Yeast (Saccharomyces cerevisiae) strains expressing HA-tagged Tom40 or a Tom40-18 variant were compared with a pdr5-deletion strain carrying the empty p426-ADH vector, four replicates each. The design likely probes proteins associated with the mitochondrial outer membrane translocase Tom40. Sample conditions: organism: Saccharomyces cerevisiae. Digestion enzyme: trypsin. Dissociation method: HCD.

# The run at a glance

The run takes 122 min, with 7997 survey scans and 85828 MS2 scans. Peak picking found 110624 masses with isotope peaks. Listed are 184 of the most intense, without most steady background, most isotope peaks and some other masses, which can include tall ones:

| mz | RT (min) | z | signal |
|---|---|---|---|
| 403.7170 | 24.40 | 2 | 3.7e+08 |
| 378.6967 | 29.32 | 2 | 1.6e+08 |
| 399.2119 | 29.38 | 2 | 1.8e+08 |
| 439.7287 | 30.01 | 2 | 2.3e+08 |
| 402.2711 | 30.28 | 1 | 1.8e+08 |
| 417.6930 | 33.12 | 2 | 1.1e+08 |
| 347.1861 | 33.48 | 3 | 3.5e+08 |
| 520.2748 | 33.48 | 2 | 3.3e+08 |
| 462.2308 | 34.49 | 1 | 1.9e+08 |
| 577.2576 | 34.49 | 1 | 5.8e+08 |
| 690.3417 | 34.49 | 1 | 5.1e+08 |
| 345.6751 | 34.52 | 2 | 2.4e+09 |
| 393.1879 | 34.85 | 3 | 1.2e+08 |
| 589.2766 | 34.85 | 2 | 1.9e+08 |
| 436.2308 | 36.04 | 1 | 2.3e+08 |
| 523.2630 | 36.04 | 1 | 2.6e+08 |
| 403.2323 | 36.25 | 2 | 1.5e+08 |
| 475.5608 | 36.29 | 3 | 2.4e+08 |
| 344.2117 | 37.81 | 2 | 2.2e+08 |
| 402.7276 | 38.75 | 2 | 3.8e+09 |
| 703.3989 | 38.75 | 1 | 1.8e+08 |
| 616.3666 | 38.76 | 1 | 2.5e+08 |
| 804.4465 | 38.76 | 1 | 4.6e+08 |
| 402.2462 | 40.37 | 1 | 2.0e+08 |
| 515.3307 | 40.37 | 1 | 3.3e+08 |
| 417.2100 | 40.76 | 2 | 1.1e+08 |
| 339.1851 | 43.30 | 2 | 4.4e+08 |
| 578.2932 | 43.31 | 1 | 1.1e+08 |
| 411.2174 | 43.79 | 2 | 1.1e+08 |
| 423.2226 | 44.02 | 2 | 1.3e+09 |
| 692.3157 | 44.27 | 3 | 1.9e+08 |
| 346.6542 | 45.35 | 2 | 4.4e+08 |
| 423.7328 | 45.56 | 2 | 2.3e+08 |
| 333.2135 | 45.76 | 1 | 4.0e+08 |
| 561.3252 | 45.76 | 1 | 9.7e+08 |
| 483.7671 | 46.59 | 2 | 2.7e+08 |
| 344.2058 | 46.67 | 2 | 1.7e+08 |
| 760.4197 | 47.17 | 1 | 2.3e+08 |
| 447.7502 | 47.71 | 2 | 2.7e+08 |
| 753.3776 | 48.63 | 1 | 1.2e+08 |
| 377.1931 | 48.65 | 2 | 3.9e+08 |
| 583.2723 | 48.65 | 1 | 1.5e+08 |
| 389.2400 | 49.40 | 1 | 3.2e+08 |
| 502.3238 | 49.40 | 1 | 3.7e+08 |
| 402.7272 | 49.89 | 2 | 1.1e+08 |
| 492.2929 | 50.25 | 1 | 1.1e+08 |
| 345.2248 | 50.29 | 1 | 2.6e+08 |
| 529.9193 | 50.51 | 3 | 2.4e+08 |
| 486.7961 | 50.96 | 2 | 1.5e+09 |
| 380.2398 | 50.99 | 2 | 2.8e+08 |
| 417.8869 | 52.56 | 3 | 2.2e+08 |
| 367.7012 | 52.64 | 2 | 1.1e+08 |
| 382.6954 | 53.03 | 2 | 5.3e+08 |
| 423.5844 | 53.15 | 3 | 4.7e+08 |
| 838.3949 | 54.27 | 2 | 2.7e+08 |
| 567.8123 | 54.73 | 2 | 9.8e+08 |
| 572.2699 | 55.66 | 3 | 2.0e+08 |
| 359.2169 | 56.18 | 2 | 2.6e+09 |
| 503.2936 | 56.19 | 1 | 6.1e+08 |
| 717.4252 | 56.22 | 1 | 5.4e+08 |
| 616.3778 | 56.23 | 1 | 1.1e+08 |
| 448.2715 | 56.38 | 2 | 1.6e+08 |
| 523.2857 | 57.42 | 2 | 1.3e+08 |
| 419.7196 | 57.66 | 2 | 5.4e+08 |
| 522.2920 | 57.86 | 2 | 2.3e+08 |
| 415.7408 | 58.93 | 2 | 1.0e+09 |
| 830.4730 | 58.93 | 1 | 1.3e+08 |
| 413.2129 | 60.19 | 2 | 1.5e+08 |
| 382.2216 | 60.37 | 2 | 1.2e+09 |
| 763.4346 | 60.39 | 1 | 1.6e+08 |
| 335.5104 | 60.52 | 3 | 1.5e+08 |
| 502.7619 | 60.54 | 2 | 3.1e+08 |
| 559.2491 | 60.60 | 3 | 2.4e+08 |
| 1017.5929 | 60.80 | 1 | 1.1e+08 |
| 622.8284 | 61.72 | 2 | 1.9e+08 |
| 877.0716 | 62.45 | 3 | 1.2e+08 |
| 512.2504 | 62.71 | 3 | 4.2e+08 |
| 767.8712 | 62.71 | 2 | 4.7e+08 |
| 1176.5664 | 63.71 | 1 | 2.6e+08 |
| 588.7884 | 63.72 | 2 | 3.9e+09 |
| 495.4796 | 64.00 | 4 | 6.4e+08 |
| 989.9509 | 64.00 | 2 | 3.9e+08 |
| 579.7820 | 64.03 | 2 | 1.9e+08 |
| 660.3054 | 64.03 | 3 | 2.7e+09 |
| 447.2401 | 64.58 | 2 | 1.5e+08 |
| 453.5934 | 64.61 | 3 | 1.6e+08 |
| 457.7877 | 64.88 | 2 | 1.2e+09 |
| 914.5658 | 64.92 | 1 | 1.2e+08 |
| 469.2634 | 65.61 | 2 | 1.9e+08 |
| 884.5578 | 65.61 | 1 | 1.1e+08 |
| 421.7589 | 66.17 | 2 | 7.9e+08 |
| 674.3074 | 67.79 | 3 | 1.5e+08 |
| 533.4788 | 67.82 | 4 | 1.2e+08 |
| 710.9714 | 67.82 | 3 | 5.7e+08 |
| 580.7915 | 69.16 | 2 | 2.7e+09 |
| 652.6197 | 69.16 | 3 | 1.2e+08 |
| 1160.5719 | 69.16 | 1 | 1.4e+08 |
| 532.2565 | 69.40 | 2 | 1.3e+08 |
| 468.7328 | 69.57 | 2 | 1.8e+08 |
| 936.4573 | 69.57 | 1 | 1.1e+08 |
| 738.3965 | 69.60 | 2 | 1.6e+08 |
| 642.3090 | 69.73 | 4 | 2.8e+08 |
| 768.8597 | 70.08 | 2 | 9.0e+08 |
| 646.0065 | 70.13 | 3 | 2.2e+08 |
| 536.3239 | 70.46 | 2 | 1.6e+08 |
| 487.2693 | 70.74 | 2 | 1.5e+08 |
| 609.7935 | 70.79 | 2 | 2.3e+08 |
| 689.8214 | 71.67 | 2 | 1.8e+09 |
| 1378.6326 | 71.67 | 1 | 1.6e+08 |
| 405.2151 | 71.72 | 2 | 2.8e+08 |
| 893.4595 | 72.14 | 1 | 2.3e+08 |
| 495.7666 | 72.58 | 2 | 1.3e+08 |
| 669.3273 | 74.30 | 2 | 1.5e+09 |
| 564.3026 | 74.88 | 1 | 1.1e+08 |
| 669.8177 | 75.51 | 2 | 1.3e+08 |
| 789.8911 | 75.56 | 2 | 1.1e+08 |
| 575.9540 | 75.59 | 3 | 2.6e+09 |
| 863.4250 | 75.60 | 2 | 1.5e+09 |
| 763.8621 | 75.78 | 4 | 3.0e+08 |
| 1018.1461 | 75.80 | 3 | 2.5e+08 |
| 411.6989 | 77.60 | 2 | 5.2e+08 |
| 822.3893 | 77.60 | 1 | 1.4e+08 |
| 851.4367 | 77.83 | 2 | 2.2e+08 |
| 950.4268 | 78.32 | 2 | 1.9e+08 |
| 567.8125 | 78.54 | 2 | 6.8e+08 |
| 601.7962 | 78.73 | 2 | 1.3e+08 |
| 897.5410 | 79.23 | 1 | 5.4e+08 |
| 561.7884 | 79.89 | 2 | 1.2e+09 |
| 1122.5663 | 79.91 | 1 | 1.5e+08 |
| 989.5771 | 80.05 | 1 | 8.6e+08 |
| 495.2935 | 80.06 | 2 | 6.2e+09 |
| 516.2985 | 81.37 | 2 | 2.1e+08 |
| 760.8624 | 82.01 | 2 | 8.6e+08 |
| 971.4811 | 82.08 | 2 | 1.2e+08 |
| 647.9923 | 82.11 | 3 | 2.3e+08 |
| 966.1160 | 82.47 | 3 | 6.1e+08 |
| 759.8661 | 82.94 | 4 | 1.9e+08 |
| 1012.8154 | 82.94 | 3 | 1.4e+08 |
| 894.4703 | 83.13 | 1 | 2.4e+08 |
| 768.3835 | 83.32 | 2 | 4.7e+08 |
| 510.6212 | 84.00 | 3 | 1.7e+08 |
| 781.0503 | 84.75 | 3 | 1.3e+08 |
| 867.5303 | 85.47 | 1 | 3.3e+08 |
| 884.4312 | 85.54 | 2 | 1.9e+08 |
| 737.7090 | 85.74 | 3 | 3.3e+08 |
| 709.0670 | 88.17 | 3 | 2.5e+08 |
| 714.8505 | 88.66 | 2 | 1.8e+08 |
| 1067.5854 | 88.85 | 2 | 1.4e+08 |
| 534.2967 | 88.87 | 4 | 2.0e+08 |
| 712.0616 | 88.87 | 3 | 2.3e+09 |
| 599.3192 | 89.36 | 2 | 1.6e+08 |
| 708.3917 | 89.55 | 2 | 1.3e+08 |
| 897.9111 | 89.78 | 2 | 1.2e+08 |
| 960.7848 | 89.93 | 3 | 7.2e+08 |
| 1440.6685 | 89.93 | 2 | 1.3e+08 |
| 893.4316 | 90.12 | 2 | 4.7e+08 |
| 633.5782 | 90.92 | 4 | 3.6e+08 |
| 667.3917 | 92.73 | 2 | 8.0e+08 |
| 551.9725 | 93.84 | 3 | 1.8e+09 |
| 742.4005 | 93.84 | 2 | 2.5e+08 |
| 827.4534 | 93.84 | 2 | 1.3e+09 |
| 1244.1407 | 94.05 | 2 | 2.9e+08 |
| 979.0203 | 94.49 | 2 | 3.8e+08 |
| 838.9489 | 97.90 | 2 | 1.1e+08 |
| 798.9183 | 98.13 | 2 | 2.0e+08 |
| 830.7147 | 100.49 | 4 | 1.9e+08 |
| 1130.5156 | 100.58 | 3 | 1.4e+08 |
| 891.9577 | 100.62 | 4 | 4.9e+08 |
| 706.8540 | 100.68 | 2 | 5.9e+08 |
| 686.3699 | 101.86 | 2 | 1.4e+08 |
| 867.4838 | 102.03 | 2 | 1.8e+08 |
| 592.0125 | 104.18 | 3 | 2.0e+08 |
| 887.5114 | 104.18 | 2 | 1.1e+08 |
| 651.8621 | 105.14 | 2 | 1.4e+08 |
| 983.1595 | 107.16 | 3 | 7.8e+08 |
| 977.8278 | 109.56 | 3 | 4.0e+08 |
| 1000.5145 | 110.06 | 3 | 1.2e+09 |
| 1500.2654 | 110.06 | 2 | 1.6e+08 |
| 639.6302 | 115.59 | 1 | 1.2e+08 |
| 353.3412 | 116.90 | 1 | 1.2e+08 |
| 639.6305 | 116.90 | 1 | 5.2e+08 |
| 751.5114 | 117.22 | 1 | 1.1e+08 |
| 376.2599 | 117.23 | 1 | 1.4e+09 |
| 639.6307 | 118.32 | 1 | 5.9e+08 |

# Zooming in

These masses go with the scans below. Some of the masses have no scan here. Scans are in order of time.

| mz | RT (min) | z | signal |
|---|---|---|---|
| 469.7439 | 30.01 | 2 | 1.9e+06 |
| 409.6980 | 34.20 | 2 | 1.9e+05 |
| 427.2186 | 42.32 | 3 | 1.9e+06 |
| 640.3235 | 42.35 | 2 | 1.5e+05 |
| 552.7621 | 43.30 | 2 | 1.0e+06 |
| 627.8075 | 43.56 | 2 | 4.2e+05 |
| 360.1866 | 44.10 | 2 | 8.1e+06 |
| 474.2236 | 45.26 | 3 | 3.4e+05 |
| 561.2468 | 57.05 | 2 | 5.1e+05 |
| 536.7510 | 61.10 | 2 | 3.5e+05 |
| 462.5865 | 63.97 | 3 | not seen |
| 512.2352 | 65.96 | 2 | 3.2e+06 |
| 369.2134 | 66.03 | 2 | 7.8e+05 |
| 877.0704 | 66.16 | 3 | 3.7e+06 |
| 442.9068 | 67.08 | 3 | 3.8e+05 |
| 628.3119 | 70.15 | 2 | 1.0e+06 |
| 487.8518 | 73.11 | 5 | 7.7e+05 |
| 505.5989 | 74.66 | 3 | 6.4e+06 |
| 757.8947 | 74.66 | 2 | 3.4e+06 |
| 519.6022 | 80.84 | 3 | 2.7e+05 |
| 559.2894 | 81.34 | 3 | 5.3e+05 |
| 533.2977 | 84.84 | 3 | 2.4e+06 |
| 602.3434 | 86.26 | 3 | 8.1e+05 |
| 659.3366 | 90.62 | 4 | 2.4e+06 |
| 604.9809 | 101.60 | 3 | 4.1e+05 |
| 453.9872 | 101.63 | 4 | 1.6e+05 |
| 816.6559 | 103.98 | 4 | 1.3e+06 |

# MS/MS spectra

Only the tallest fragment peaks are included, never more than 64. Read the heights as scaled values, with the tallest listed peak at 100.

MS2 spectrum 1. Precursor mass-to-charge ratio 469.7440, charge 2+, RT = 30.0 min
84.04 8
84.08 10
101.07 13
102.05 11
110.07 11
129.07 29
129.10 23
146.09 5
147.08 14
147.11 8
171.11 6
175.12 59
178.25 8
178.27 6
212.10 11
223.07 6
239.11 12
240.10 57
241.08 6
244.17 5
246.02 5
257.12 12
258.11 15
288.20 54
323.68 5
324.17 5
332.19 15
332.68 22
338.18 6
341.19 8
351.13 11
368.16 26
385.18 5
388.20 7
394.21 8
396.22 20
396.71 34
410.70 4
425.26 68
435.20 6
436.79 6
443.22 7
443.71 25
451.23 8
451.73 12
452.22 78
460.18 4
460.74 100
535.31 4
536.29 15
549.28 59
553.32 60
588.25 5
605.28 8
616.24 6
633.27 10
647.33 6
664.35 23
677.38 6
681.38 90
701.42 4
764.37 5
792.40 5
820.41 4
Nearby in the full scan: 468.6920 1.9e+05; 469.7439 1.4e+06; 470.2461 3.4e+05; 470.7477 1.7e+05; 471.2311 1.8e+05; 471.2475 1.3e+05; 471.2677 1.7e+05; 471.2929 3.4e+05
Interpretation: EQQQHLR - 0.99
Assignments:
175.12,y(1) +R
288.20,y(2) +L
425.26,y(3) +H
553.32,y(4) +Q
681.38,y(5) +Q
341.19,y(5)++
258.11,b(2) +EQ
764.37,b(6)
535.31,y(4)-H2O
536.29,y(4)-NH3
664.35,y(5)-NH3
332.68,y(5)-NH3++
792.40,y(6)-NH3
396.71,y(6)-NH3++
240.10,b(2)-H2O
241.08,b(2)-NH3
368.16,b(3)-H2O
633.27,b(5)-H2O
102.05,a(1)
460.74,prec-H2O++
257.12,int QQ
385.18,int QQQ
84.04,immonium E-H2O
101.07,immonium Q
110.07,immonium H

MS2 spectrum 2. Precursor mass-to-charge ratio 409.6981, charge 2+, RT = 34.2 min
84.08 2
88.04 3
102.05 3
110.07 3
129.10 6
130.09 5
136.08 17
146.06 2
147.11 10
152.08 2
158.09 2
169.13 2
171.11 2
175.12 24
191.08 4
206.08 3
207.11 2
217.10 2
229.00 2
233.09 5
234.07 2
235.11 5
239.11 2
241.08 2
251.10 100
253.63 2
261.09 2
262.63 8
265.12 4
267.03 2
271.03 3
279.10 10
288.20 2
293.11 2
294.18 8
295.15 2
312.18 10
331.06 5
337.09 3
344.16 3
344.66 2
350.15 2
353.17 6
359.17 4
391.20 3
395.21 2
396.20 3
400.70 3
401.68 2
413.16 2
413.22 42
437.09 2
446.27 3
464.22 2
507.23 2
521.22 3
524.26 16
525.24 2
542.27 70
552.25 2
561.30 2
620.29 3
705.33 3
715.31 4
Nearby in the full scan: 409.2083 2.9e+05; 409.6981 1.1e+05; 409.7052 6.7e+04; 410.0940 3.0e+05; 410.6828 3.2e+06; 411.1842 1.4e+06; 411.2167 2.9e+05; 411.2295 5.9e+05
Interpretation: TPVDDSGK - 0.90
Assignments:
147.11,y(1) +K
521.22,y(5)
620.29,y(6) +V
359.17,y(7)++ +P
129.10,y(1)-H2O
130.09,y(1)-NH3
171.11,a(2)
400.70,prec-H2O++
84.08,immonium K-NH3
88.04,immonium D

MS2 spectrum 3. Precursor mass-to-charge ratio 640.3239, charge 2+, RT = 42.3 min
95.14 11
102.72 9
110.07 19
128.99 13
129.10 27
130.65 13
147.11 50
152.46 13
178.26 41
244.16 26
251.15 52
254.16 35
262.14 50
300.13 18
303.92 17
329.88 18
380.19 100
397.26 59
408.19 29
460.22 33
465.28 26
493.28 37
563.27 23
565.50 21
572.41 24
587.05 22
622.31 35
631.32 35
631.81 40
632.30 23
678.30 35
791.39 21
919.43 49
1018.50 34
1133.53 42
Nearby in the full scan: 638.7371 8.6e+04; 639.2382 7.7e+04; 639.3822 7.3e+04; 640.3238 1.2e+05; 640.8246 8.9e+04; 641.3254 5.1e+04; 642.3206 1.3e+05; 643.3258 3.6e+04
Interpretation: RPHGDDLQVDK - 0.99
Assignments:
147.11,y(1) +K
262.14,y(2) +D
254.16,b(2) +RP
563.27,b(5) +HGD
678.30,b(6) +D
791.39,b(7) +L
919.43,b(8) +Q
460.22,b(8)++
1018.50,b(9) +V
1133.53,b(10) +D
129.10,y(1)-H2O
408.19,y(7)-NH3++
631.32,prec-H2O++
631.81,prec-NH3++
110.07,immonium H

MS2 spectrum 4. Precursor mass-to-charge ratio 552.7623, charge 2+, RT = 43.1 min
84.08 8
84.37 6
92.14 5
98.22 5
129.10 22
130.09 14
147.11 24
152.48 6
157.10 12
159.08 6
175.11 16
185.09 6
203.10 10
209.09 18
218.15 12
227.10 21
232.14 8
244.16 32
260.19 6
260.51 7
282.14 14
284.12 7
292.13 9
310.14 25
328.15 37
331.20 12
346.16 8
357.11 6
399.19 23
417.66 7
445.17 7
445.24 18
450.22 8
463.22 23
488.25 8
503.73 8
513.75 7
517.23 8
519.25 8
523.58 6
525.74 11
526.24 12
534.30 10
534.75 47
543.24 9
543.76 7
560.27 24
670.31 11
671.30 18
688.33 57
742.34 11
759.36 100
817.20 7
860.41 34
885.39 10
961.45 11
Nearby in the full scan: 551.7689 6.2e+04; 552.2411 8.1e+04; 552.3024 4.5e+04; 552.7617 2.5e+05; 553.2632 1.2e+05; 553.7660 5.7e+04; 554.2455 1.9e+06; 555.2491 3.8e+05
Interpretation: [+42.0106]-TTTAQDNSPK - 0.99
Assignments:
147.11,y(1) +K
244.16,y(2) +P
331.20,y(3) +S
445.24,y(4) +N
560.27,y(5) +D
688.33,y(6) +Q
759.36,y(7) +A
860.41,y(8) +T
961.45,y(9) +T
346.16,b(3) +[+42.0106]-TTT
129.10,y(1)-H2O
130.09,y(1)-NH3
543.24,y(5)-NH3
670.31,y(6)-H2O
671.30,y(6)-NH3
742.34,y(7)-NH3
227.10,b(2)-H2O
328.15,b(3)-H2O
399.19,b(4)-H2O
543.76,prec-H2O++
157.10,int SP-CO
175.11,int TT-CO
185.09,int SP
203.10,int TT
445.17,int QDNS
84.08,immonium K-NH3

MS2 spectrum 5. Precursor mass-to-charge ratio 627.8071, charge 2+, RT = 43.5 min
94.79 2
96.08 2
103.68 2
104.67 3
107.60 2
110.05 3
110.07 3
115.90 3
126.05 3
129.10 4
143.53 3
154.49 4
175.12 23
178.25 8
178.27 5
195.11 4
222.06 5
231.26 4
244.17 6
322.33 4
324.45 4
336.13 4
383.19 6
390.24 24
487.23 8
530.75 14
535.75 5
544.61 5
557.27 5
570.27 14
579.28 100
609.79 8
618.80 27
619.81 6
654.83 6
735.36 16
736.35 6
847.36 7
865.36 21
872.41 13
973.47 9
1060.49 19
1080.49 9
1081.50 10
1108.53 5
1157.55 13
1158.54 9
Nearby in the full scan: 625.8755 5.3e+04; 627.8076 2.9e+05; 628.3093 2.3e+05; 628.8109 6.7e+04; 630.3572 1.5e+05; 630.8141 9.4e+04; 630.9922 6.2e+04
Interpretation: PPSTHTEDSKR - 0.99
Assignments:
175.12,y(1) +R
390.24,y(3) +SK
735.36,y(6) +TED
872.41,y(7) +H
973.47,y(8) +T
487.23,y(8)++
1060.49,y(9) +S
530.75,y(9)++
1157.55,y(10) +P
579.28,y(10)++
195.11,b(2) +PP
383.19,b(4) +ST
865.36,b(8)
1080.49,b(10) +SK
570.27,y(10)-H2O++
618.80,prec-H2O++
110.07,immonium H

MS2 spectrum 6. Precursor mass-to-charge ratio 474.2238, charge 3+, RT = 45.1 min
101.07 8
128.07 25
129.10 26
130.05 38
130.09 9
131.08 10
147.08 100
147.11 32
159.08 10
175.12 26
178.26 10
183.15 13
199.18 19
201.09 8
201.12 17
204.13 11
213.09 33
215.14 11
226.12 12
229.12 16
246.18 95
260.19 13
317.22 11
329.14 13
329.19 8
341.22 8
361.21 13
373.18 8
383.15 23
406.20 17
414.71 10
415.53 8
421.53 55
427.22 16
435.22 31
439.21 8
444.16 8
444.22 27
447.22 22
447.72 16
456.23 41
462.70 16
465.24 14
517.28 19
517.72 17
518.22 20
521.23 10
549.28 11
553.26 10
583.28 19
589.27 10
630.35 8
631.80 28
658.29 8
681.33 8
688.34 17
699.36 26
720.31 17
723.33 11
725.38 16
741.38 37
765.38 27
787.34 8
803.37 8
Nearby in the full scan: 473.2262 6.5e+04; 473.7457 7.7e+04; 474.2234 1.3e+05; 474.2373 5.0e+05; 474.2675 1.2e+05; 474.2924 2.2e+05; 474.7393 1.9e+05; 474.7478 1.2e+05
Interpretation: ASPIQHEHDSGSR - 0.99
Assignments:
175.12,y(1) +R
406.20,y(4) +SGS
521.23,y(5) +D
658.29,y(6) +H
787.34,y(7) +E
462.70,y(8)++ +H
583.28,y(10)++ +IQ
631.80,y(11)++ +P
421.53,y(11)+++
159.08,b(2) +AS
517.72,y(9)-H2O++
518.22,y(9)-NH3++
373.18,b(7)-H2O++
131.08,a(2)
101.07,immonium Q

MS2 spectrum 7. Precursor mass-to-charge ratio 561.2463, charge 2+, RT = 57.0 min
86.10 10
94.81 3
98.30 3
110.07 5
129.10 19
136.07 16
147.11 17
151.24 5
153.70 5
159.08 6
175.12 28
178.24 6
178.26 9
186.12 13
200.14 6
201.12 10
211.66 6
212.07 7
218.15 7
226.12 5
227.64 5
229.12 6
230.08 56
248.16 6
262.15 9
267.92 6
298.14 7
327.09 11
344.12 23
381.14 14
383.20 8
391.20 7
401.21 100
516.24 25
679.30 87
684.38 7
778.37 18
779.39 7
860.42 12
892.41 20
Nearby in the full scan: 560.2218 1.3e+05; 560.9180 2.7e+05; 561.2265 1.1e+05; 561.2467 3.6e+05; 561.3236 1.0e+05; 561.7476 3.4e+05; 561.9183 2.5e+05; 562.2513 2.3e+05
Interpretation: DNNVYDPER - 0.99
Assignments:
175.12,y(1) +R
401.21,y(3) +PE
516.24,y(4) +D
679.30,y(5) +Y
778.37,y(6) +V
892.41,y(7) +N
230.08,b(2) +DN
344.12,b(3) +N
383.20,y(3)-H2O
212.07,b(2)-H2O
327.09,b(3)-NH3
136.07,immonium Y

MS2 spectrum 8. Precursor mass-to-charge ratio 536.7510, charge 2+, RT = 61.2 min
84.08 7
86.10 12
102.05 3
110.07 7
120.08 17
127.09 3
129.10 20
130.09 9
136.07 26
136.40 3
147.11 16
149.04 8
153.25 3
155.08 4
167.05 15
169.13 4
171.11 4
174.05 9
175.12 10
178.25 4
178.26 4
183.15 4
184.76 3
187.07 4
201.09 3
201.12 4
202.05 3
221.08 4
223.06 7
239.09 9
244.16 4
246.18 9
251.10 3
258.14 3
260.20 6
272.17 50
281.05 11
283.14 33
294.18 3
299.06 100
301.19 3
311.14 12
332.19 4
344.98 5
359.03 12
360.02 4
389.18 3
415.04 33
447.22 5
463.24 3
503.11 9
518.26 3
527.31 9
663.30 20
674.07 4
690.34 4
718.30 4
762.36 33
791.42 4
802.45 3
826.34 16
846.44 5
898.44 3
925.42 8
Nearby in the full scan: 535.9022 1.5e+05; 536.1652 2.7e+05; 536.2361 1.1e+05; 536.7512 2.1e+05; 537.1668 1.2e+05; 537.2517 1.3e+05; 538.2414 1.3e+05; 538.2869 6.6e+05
Interpretation: FYVTDDQGK - 0.98
Assignments:
147.11,y(1) +K
332.19,y(3) +QG
447.22,y(4) +D
663.30,y(6) +TD
762.36,y(7) +V
925.42,y(8) +Y
311.14,b(2) +FY
129.10,y(1)-H2O
130.09,y(1)-NH3
283.14,a(2)
84.08,immonium K-NH3
120.08,immonium F
136.07,immonium Y

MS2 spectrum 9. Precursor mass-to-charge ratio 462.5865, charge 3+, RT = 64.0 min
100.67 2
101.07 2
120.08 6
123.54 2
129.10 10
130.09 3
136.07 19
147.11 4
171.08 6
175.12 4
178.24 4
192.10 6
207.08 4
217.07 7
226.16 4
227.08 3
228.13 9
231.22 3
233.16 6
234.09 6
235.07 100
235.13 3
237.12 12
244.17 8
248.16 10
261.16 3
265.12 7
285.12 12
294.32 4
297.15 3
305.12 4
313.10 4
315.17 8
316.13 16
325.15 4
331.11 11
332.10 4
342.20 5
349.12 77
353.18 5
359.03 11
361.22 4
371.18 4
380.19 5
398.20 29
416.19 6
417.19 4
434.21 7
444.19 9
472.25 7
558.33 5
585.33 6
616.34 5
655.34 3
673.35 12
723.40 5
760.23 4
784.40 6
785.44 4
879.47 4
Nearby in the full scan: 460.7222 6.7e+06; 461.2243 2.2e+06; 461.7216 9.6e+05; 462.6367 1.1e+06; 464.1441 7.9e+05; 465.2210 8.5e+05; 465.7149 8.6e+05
Interpretation: no peptide assigned

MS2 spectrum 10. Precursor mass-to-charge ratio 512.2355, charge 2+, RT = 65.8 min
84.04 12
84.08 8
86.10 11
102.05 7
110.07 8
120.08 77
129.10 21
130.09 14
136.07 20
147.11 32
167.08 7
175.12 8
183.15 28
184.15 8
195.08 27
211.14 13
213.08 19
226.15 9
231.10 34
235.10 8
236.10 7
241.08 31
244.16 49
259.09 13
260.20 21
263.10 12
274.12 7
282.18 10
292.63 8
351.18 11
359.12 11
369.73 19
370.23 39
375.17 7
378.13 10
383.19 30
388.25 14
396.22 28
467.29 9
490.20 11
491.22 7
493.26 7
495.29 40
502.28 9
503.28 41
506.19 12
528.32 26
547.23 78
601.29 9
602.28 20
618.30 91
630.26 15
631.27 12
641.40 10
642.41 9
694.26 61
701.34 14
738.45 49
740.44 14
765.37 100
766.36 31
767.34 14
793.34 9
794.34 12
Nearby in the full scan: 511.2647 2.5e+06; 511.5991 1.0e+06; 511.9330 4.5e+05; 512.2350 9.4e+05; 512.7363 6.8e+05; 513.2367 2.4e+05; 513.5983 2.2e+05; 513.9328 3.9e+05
Interpretation: EEFDDQLK - 0.99
Assignments:
147.11,y(1) +K
260.20,y(2) +L
388.25,y(3) +Q
503.28,y(4) +D
618.30,y(5) +D
765.37,y(6) +F
383.19,y(6)++
259.09,b(2) +EE
129.10,y(1)-H2O
130.09,y(1)-NH3
601.29,y(5)-NH3
241.08,b(2)-H2O
102.05,a(1)
231.10,a(2)
359.12,int DDQ
378.13,int FDD
506.19,int FDDQ
84.04,immonium E-H2O
84.08,immonium K-NH3
86.10,immonium L/I
120.08,immonium F

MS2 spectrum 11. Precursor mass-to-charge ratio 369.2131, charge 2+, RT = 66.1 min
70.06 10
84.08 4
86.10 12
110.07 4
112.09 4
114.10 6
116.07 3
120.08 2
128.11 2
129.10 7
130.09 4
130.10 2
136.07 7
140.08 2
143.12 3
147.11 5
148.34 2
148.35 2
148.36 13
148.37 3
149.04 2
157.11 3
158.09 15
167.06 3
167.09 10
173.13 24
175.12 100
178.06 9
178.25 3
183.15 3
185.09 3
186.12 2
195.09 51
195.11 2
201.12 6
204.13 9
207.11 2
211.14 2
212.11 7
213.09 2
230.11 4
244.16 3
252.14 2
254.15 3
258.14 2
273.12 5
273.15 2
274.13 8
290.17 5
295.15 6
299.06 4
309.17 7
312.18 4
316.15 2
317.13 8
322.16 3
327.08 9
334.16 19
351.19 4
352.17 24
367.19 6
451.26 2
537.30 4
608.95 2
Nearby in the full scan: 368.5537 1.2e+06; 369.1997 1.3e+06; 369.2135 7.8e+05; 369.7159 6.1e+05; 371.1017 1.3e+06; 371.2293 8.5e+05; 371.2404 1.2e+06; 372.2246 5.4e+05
Interpretation: SLGLYGK - 0.60; alternatively none of these - 0.40
Assignments:
147.11,y(1) +K
204.13,y(2) +G
367.19,y(3) +Y
537.30,y(5) +GL
201.12,b(2) +SL
258.14,b(3) +G
129.10,y(1)-H2O
130.09,y(1)-NH3
186.12,y(2)-H2O
173.13,a(2)
84.08,immonium K-NH3
86.10,immonium L/I
136.07,immonium Y

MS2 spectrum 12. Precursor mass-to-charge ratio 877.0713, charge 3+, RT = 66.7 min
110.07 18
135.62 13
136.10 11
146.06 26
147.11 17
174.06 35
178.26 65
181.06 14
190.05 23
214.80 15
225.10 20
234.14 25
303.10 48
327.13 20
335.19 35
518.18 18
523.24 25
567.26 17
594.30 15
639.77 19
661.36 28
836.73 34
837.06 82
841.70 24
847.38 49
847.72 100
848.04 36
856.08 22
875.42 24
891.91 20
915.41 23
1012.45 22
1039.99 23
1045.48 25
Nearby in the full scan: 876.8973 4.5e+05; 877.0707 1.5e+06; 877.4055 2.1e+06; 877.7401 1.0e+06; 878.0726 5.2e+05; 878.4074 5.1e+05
Interpretation: unknown

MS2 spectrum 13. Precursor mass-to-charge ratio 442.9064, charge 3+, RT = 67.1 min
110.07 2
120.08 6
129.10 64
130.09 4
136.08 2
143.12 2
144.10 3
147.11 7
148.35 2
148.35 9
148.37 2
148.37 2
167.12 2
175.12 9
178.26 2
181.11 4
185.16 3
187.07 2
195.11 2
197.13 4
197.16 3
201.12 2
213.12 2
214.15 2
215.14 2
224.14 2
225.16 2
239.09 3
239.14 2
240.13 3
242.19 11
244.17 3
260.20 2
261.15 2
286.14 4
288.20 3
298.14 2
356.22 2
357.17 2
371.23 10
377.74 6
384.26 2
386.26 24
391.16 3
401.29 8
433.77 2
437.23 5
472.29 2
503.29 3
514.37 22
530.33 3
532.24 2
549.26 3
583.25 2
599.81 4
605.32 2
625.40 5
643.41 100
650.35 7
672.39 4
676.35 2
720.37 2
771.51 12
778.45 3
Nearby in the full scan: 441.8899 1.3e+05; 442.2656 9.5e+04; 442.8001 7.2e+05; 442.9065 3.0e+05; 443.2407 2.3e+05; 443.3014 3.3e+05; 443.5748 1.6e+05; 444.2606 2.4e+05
Interpretation: KGESFKFDQLK - 0.90
Assignments:
147.11,y(1) +K
260.20,y(2) +L
503.29,y(4) +DQ
650.35,y(5) +F
778.45,y(6) +K
599.81,y(10)++
549.26,b(5)
129.10,y(1)-H2O
130.09,y(1)-NH3
242.19,y(2)-H2O
371.23,y(3)-NH3
298.14,b(3)-NH3
532.24,b(5)-NH3
437.23,prec-NH3+++
120.08,immonium F

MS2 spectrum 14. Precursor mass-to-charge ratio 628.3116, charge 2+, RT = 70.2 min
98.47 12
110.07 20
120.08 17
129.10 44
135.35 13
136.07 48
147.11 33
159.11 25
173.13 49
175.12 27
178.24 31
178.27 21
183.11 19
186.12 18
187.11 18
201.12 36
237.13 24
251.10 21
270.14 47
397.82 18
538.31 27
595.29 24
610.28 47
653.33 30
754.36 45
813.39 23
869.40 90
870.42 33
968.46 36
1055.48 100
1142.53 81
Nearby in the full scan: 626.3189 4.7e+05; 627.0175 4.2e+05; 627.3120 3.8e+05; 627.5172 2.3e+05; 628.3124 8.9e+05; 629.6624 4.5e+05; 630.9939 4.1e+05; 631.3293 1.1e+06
Interpretation: ISSVDTDYSLR - 0.99
Assignments:
175.12,y(1) +R
653.33,y(5)
754.36,y(6) +T
869.40,y(7) +D
968.46,y(8) +V
1055.48,y(9) +S
1142.53,y(10) +S
201.12,b(2) +IS
183.11,b(2)-H2O
270.14,b(3)-H2O
173.13,a(2)
187.11,int SV
136.07,immonium Y

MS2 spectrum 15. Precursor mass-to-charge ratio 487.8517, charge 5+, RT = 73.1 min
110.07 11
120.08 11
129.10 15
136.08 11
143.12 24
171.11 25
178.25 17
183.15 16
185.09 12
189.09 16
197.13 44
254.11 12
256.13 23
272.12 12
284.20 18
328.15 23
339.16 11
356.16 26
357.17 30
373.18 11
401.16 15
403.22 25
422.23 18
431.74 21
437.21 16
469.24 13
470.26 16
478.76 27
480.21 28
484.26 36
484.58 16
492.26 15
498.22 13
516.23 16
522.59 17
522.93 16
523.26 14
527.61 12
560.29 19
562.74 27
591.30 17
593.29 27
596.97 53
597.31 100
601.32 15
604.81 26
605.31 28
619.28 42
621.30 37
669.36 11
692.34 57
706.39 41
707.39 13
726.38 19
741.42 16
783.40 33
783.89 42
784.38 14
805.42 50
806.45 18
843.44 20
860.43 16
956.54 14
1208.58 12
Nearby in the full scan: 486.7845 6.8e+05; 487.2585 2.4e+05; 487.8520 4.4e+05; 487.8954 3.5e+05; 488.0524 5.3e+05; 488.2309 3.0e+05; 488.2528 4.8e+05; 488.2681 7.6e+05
Interpretation: STTEPIQLNN[+0.9840]KHDLHLRPGTY - 0.70; alternatively STTEPIQLN[+0.9840]NKHDLHLRPGTY - 0.10; alternatively none of these - 0.20
These differ only in where the modification sits.
Assignments (top candidate):
437.21,y(4)
706.39,y(6) +LR
843.44,y(7) +H
422.23,y(7)++
956.54,y(8) +L
478.76,y(8)++
604.81,y(10)++ +HD
726.38,y(12)++ +N[+0.9840]K
484.58,y(12)+++
783.40,y(13)++ +N
522.59,y(13)+++
560.29,y(14)+++ +L
189.09,b(2) +ST
516.23,b(5) +TEP
470.26,y(8)-NH3++
401.16,b(4)-H2O
498.22,b(5)-H2O
605.31,b(11)-H2O++
484.26,prec-H2O^5
256.13,int PGT
110.07,immonium H
136.08,immonium Y
783.89,y(13)++ iso1

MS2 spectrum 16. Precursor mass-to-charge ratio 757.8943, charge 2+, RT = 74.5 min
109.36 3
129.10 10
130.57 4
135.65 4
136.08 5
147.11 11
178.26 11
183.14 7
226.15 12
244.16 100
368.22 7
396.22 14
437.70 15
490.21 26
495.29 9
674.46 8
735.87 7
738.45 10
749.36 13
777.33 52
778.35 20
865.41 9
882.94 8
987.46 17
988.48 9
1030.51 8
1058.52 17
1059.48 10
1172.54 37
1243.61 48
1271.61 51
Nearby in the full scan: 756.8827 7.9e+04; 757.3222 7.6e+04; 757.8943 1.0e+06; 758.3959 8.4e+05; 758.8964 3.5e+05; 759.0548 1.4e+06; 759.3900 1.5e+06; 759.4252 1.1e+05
Interpretation: RSMDGMVPIANVPK - 0.99
Assignments:
147.11,y(1) +K
244.16,y(2) +P
738.45,y(7)
490.21,b(4)
777.33,b(7) +GMV
437.70,b(8)++ +P
987.46,b(9) +I
1058.52,b(10) +A
1172.54,b(11) +N
1271.61,b(12) +V
129.10,y(1)-H2O
226.15,y(2)-H2O
1030.51,a(10)
1243.61,a(12)
749.36,prec-NH3++
396.22,int PIAN
495.29,int PIANV

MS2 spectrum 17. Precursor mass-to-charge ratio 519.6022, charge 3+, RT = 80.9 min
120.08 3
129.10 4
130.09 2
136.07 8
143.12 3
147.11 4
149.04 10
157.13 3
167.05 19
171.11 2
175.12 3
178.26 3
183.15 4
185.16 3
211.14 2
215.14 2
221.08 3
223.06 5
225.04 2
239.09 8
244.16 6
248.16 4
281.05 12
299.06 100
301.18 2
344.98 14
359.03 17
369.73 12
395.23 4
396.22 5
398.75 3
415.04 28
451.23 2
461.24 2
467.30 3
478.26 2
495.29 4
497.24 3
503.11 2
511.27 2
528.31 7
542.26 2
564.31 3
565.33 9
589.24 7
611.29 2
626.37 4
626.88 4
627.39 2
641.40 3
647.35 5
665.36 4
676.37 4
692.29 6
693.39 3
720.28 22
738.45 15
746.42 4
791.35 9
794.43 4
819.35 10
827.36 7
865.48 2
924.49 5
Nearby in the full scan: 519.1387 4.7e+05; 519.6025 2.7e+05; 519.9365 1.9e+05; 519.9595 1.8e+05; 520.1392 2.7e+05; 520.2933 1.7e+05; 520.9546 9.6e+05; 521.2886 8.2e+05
Relative to scan 16, this peptide measures about 42.01 Da heavier. The peaks in common include scan 16's y(1), y(2) and y(7). Shifted by that mass: scan 16's b(7) to 819.35.
Interpretation: [+42.0106]-RSMDGMVPIANVPK - 0.75; alternatively none of these - 0.25
Assignments:
147.11,y(1) +K
244.16,y(2) +P
528.31,y(5) +ANV
641.40,y(6) +I
738.45,y(7) +P
369.73,y(7)++
589.24,b(5)
720.28,b(6) +M
819.35,b(7) +V
129.10,y(1)-H2O
130.09,y(1)-NH3
692.29,a(6)
791.35,a(7)

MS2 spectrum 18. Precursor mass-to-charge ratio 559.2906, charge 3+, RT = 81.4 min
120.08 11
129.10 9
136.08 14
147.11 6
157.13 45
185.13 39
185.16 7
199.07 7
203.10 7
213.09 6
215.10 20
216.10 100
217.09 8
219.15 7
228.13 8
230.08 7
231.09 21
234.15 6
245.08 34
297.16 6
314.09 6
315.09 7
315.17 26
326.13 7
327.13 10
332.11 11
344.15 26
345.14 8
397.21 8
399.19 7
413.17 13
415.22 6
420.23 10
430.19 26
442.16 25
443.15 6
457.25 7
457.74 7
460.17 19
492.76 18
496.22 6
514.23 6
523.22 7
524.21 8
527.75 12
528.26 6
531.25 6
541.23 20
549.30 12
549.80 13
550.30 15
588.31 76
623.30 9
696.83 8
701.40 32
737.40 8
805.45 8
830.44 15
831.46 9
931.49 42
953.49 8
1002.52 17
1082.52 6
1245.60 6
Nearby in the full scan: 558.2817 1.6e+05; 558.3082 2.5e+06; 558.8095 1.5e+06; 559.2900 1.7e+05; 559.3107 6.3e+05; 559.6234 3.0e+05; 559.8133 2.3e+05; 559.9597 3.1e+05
Interpretation: AIVFYETDGKLEYK - 0.90
Assignments:
147.11,y(1) +K
737.40,y(6)
953.49,y(8) +TD
1082.52,y(9) +E
1245.60,y(10) +Y
623.30,y(10)++
696.83,y(11)++ +F
185.13,b(2) +AI
129.10,y(1)-H2O
157.13,a(2)
120.08,immonium F
136.08,immonium Y

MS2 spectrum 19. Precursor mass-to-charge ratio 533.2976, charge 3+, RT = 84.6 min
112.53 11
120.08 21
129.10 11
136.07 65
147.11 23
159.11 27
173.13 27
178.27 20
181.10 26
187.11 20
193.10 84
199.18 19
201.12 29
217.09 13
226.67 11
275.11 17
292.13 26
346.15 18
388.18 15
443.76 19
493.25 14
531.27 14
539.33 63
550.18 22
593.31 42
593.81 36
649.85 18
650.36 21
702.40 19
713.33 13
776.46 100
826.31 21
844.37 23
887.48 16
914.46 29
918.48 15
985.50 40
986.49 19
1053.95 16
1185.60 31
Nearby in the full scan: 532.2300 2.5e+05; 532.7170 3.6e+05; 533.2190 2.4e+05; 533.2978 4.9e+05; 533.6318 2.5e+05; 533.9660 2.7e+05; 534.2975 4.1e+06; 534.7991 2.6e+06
Interpretation: VSLISIADEHSSVIK - 0.90
Assignments:
147.11,y(1) +K
914.46,y(8)
985.50,y(9) +A
493.25,y(9)++
1185.60,y(11) +SI
593.31,y(11)++
649.85,y(12)++ +I
187.11,b(2) +VS
159.11,a(2)
650.36,y(12)++ iso1

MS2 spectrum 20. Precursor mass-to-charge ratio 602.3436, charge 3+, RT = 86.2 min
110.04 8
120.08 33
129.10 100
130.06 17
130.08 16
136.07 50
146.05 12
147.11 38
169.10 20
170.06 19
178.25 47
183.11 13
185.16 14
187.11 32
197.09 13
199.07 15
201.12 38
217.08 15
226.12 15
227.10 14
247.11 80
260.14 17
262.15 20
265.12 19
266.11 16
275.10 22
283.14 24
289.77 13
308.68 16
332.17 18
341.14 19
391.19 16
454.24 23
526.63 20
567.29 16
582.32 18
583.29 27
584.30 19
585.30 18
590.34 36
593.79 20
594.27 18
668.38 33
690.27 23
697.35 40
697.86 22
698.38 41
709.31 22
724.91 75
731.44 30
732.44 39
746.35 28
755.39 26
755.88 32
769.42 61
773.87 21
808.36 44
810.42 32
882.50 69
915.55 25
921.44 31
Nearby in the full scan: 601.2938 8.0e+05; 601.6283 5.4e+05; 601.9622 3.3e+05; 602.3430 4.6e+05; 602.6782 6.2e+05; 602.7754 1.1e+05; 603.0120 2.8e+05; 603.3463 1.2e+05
Interpretation: DLKPENLLLTHDGVLK - 0.90
Assignments:
147.11,y(1) +K
769.42,y(7)
882.50,y(8) +L
724.91,y(13)++
697.35,b(6)
810.42,b(7) +L
129.10,y(1)-H2O
130.08,y(1)-NH3
201.12,a(2)
341.14,int PEN

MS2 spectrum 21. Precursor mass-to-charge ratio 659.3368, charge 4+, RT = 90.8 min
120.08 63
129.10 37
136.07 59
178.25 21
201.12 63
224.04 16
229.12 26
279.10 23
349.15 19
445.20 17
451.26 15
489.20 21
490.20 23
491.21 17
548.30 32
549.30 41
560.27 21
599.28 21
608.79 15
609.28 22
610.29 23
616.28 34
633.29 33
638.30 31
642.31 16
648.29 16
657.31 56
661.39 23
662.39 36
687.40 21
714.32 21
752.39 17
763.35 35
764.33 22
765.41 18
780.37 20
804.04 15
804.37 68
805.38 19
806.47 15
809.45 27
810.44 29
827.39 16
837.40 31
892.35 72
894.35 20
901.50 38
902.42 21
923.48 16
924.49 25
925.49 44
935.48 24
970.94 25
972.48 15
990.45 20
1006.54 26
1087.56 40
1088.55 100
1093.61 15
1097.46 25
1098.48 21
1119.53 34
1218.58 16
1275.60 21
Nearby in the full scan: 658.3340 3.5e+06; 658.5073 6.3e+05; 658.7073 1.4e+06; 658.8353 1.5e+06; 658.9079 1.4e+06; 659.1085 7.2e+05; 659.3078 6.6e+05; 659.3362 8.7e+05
Interpretation: KTGVITSITDETLGVEYLDTEHGR - 0.90
Assignments:
599.28,y(5)
714.32,y(6) +D
827.39,y(7) +L
990.45,y(8) +Y
1218.58,y(10) +VE
1275.60,y(11) +G
638.30,y(11)++
687.40,b(7)
349.15,y(6)-NH3++
136.07,immonium Y

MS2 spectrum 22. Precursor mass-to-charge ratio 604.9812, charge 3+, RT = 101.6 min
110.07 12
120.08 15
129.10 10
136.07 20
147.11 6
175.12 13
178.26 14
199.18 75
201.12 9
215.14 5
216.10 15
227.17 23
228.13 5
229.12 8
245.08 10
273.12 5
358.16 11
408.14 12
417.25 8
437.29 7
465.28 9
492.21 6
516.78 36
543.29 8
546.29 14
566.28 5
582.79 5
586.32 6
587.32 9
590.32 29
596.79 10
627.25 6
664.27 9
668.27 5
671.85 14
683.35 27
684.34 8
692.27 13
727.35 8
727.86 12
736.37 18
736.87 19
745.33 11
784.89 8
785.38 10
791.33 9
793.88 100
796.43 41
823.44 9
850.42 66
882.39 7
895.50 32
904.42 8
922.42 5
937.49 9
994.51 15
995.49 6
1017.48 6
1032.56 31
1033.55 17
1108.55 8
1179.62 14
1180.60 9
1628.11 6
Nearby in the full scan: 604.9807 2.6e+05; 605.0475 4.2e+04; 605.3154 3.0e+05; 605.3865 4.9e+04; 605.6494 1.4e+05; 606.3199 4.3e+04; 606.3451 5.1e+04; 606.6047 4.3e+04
Interpretation: ILDEYFHVLHELER - 0.99
Assignments:
175.12,y(1) +R
417.25,y(3) +LE
546.29,y(4) +E
683.35,y(5) +H
796.43,y(6) +L
895.50,y(7) +V
1032.56,y(8) +H
516.78,y(8)++
1179.62,y(9) +F
590.32,y(9)++
671.85,y(10)++ +Y
736.37,y(11)++ +E
793.88,y(12)++ +D
850.42,y(13)++ +L
227.17,b(2) +IL
785.38,y(12)-NH3++
199.18,a(2)
201.12,int LD-CO
229.12,int LD
245.08,int DE
358.16,int LDE
408.14,int DEY
110.07,immonium H
120.08,immonium F
136.07,immonium Y
736.87,y(11)++ iso1

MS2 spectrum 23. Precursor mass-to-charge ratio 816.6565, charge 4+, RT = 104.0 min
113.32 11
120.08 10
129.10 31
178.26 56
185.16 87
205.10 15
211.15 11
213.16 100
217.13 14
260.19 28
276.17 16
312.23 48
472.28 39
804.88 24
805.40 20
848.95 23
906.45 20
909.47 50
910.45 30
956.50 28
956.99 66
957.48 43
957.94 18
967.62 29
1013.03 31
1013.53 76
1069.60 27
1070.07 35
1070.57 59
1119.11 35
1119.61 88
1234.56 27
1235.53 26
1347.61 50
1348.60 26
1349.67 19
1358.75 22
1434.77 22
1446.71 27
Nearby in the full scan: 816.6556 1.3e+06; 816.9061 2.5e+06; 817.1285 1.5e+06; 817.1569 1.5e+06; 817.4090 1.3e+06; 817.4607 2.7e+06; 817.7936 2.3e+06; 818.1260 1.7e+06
Interpretation: GFEIDAYHETALVPIADLFNHHVSDPDLK - 0.90
Assignments:
260.19,y(2) +LK
472.28,y(4) +PD
910.45,y(8)
909.47,y(16)++
205.10,b(2) +GF
1234.56,b(11)
1347.61,b(12) +L
1446.71,b(13) +V
129.10,y(1)-H2O
120.08,immonium F

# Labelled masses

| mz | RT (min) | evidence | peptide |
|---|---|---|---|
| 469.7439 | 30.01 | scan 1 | EQQQHLR |
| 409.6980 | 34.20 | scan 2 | TPVDDSGK |
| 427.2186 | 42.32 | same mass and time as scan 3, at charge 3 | RPHGDDLQVDK |
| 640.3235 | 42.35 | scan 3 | RPHGDDLQVDK |
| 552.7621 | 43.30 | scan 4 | [+42.0106]-TTTAQDNSPK |
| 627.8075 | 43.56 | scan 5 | PPSTHTEDSKR |
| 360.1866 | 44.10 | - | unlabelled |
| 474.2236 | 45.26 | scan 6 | ASPIQHEHDSGSR |
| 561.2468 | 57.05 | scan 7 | DNNVYDPER |
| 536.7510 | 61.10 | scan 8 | FYVTDDQGK |
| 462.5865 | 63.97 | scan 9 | unlabelled |
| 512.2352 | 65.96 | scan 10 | EEFDDQLK |
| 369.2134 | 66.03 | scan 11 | SLGLYGK (uncertain) |
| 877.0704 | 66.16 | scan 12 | unlabelled |
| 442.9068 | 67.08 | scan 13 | KGESFKFDQLK |
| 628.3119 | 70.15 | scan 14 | ISSVDTDYSLR |
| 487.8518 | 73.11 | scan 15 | STTEPIQLNN[+0.9840]KHDLHLRPGTY (uncertain) |
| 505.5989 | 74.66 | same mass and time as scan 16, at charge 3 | RSMDGMVPIANVPK |
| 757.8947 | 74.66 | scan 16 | RSMDGMVPIANVPK |
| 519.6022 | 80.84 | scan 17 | [+42.0106]-RSMDGMVPIANVPK (uncertain) |
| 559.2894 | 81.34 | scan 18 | AIVFYETDGKLEYK |
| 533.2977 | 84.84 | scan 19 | VSLISIADEHSSVIK |
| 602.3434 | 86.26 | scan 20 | DLKPENLLLTHDGVLK |
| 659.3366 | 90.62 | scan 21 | KTGVITSITDETLGVEYLDTEHGR |
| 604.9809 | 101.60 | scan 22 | ILDEYFHVLHELER |
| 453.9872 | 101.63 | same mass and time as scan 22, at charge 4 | ILDEYFHVLHELER |
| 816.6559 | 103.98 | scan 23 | GFEIDAYHETALVPIADLFNHHVSDPDLK |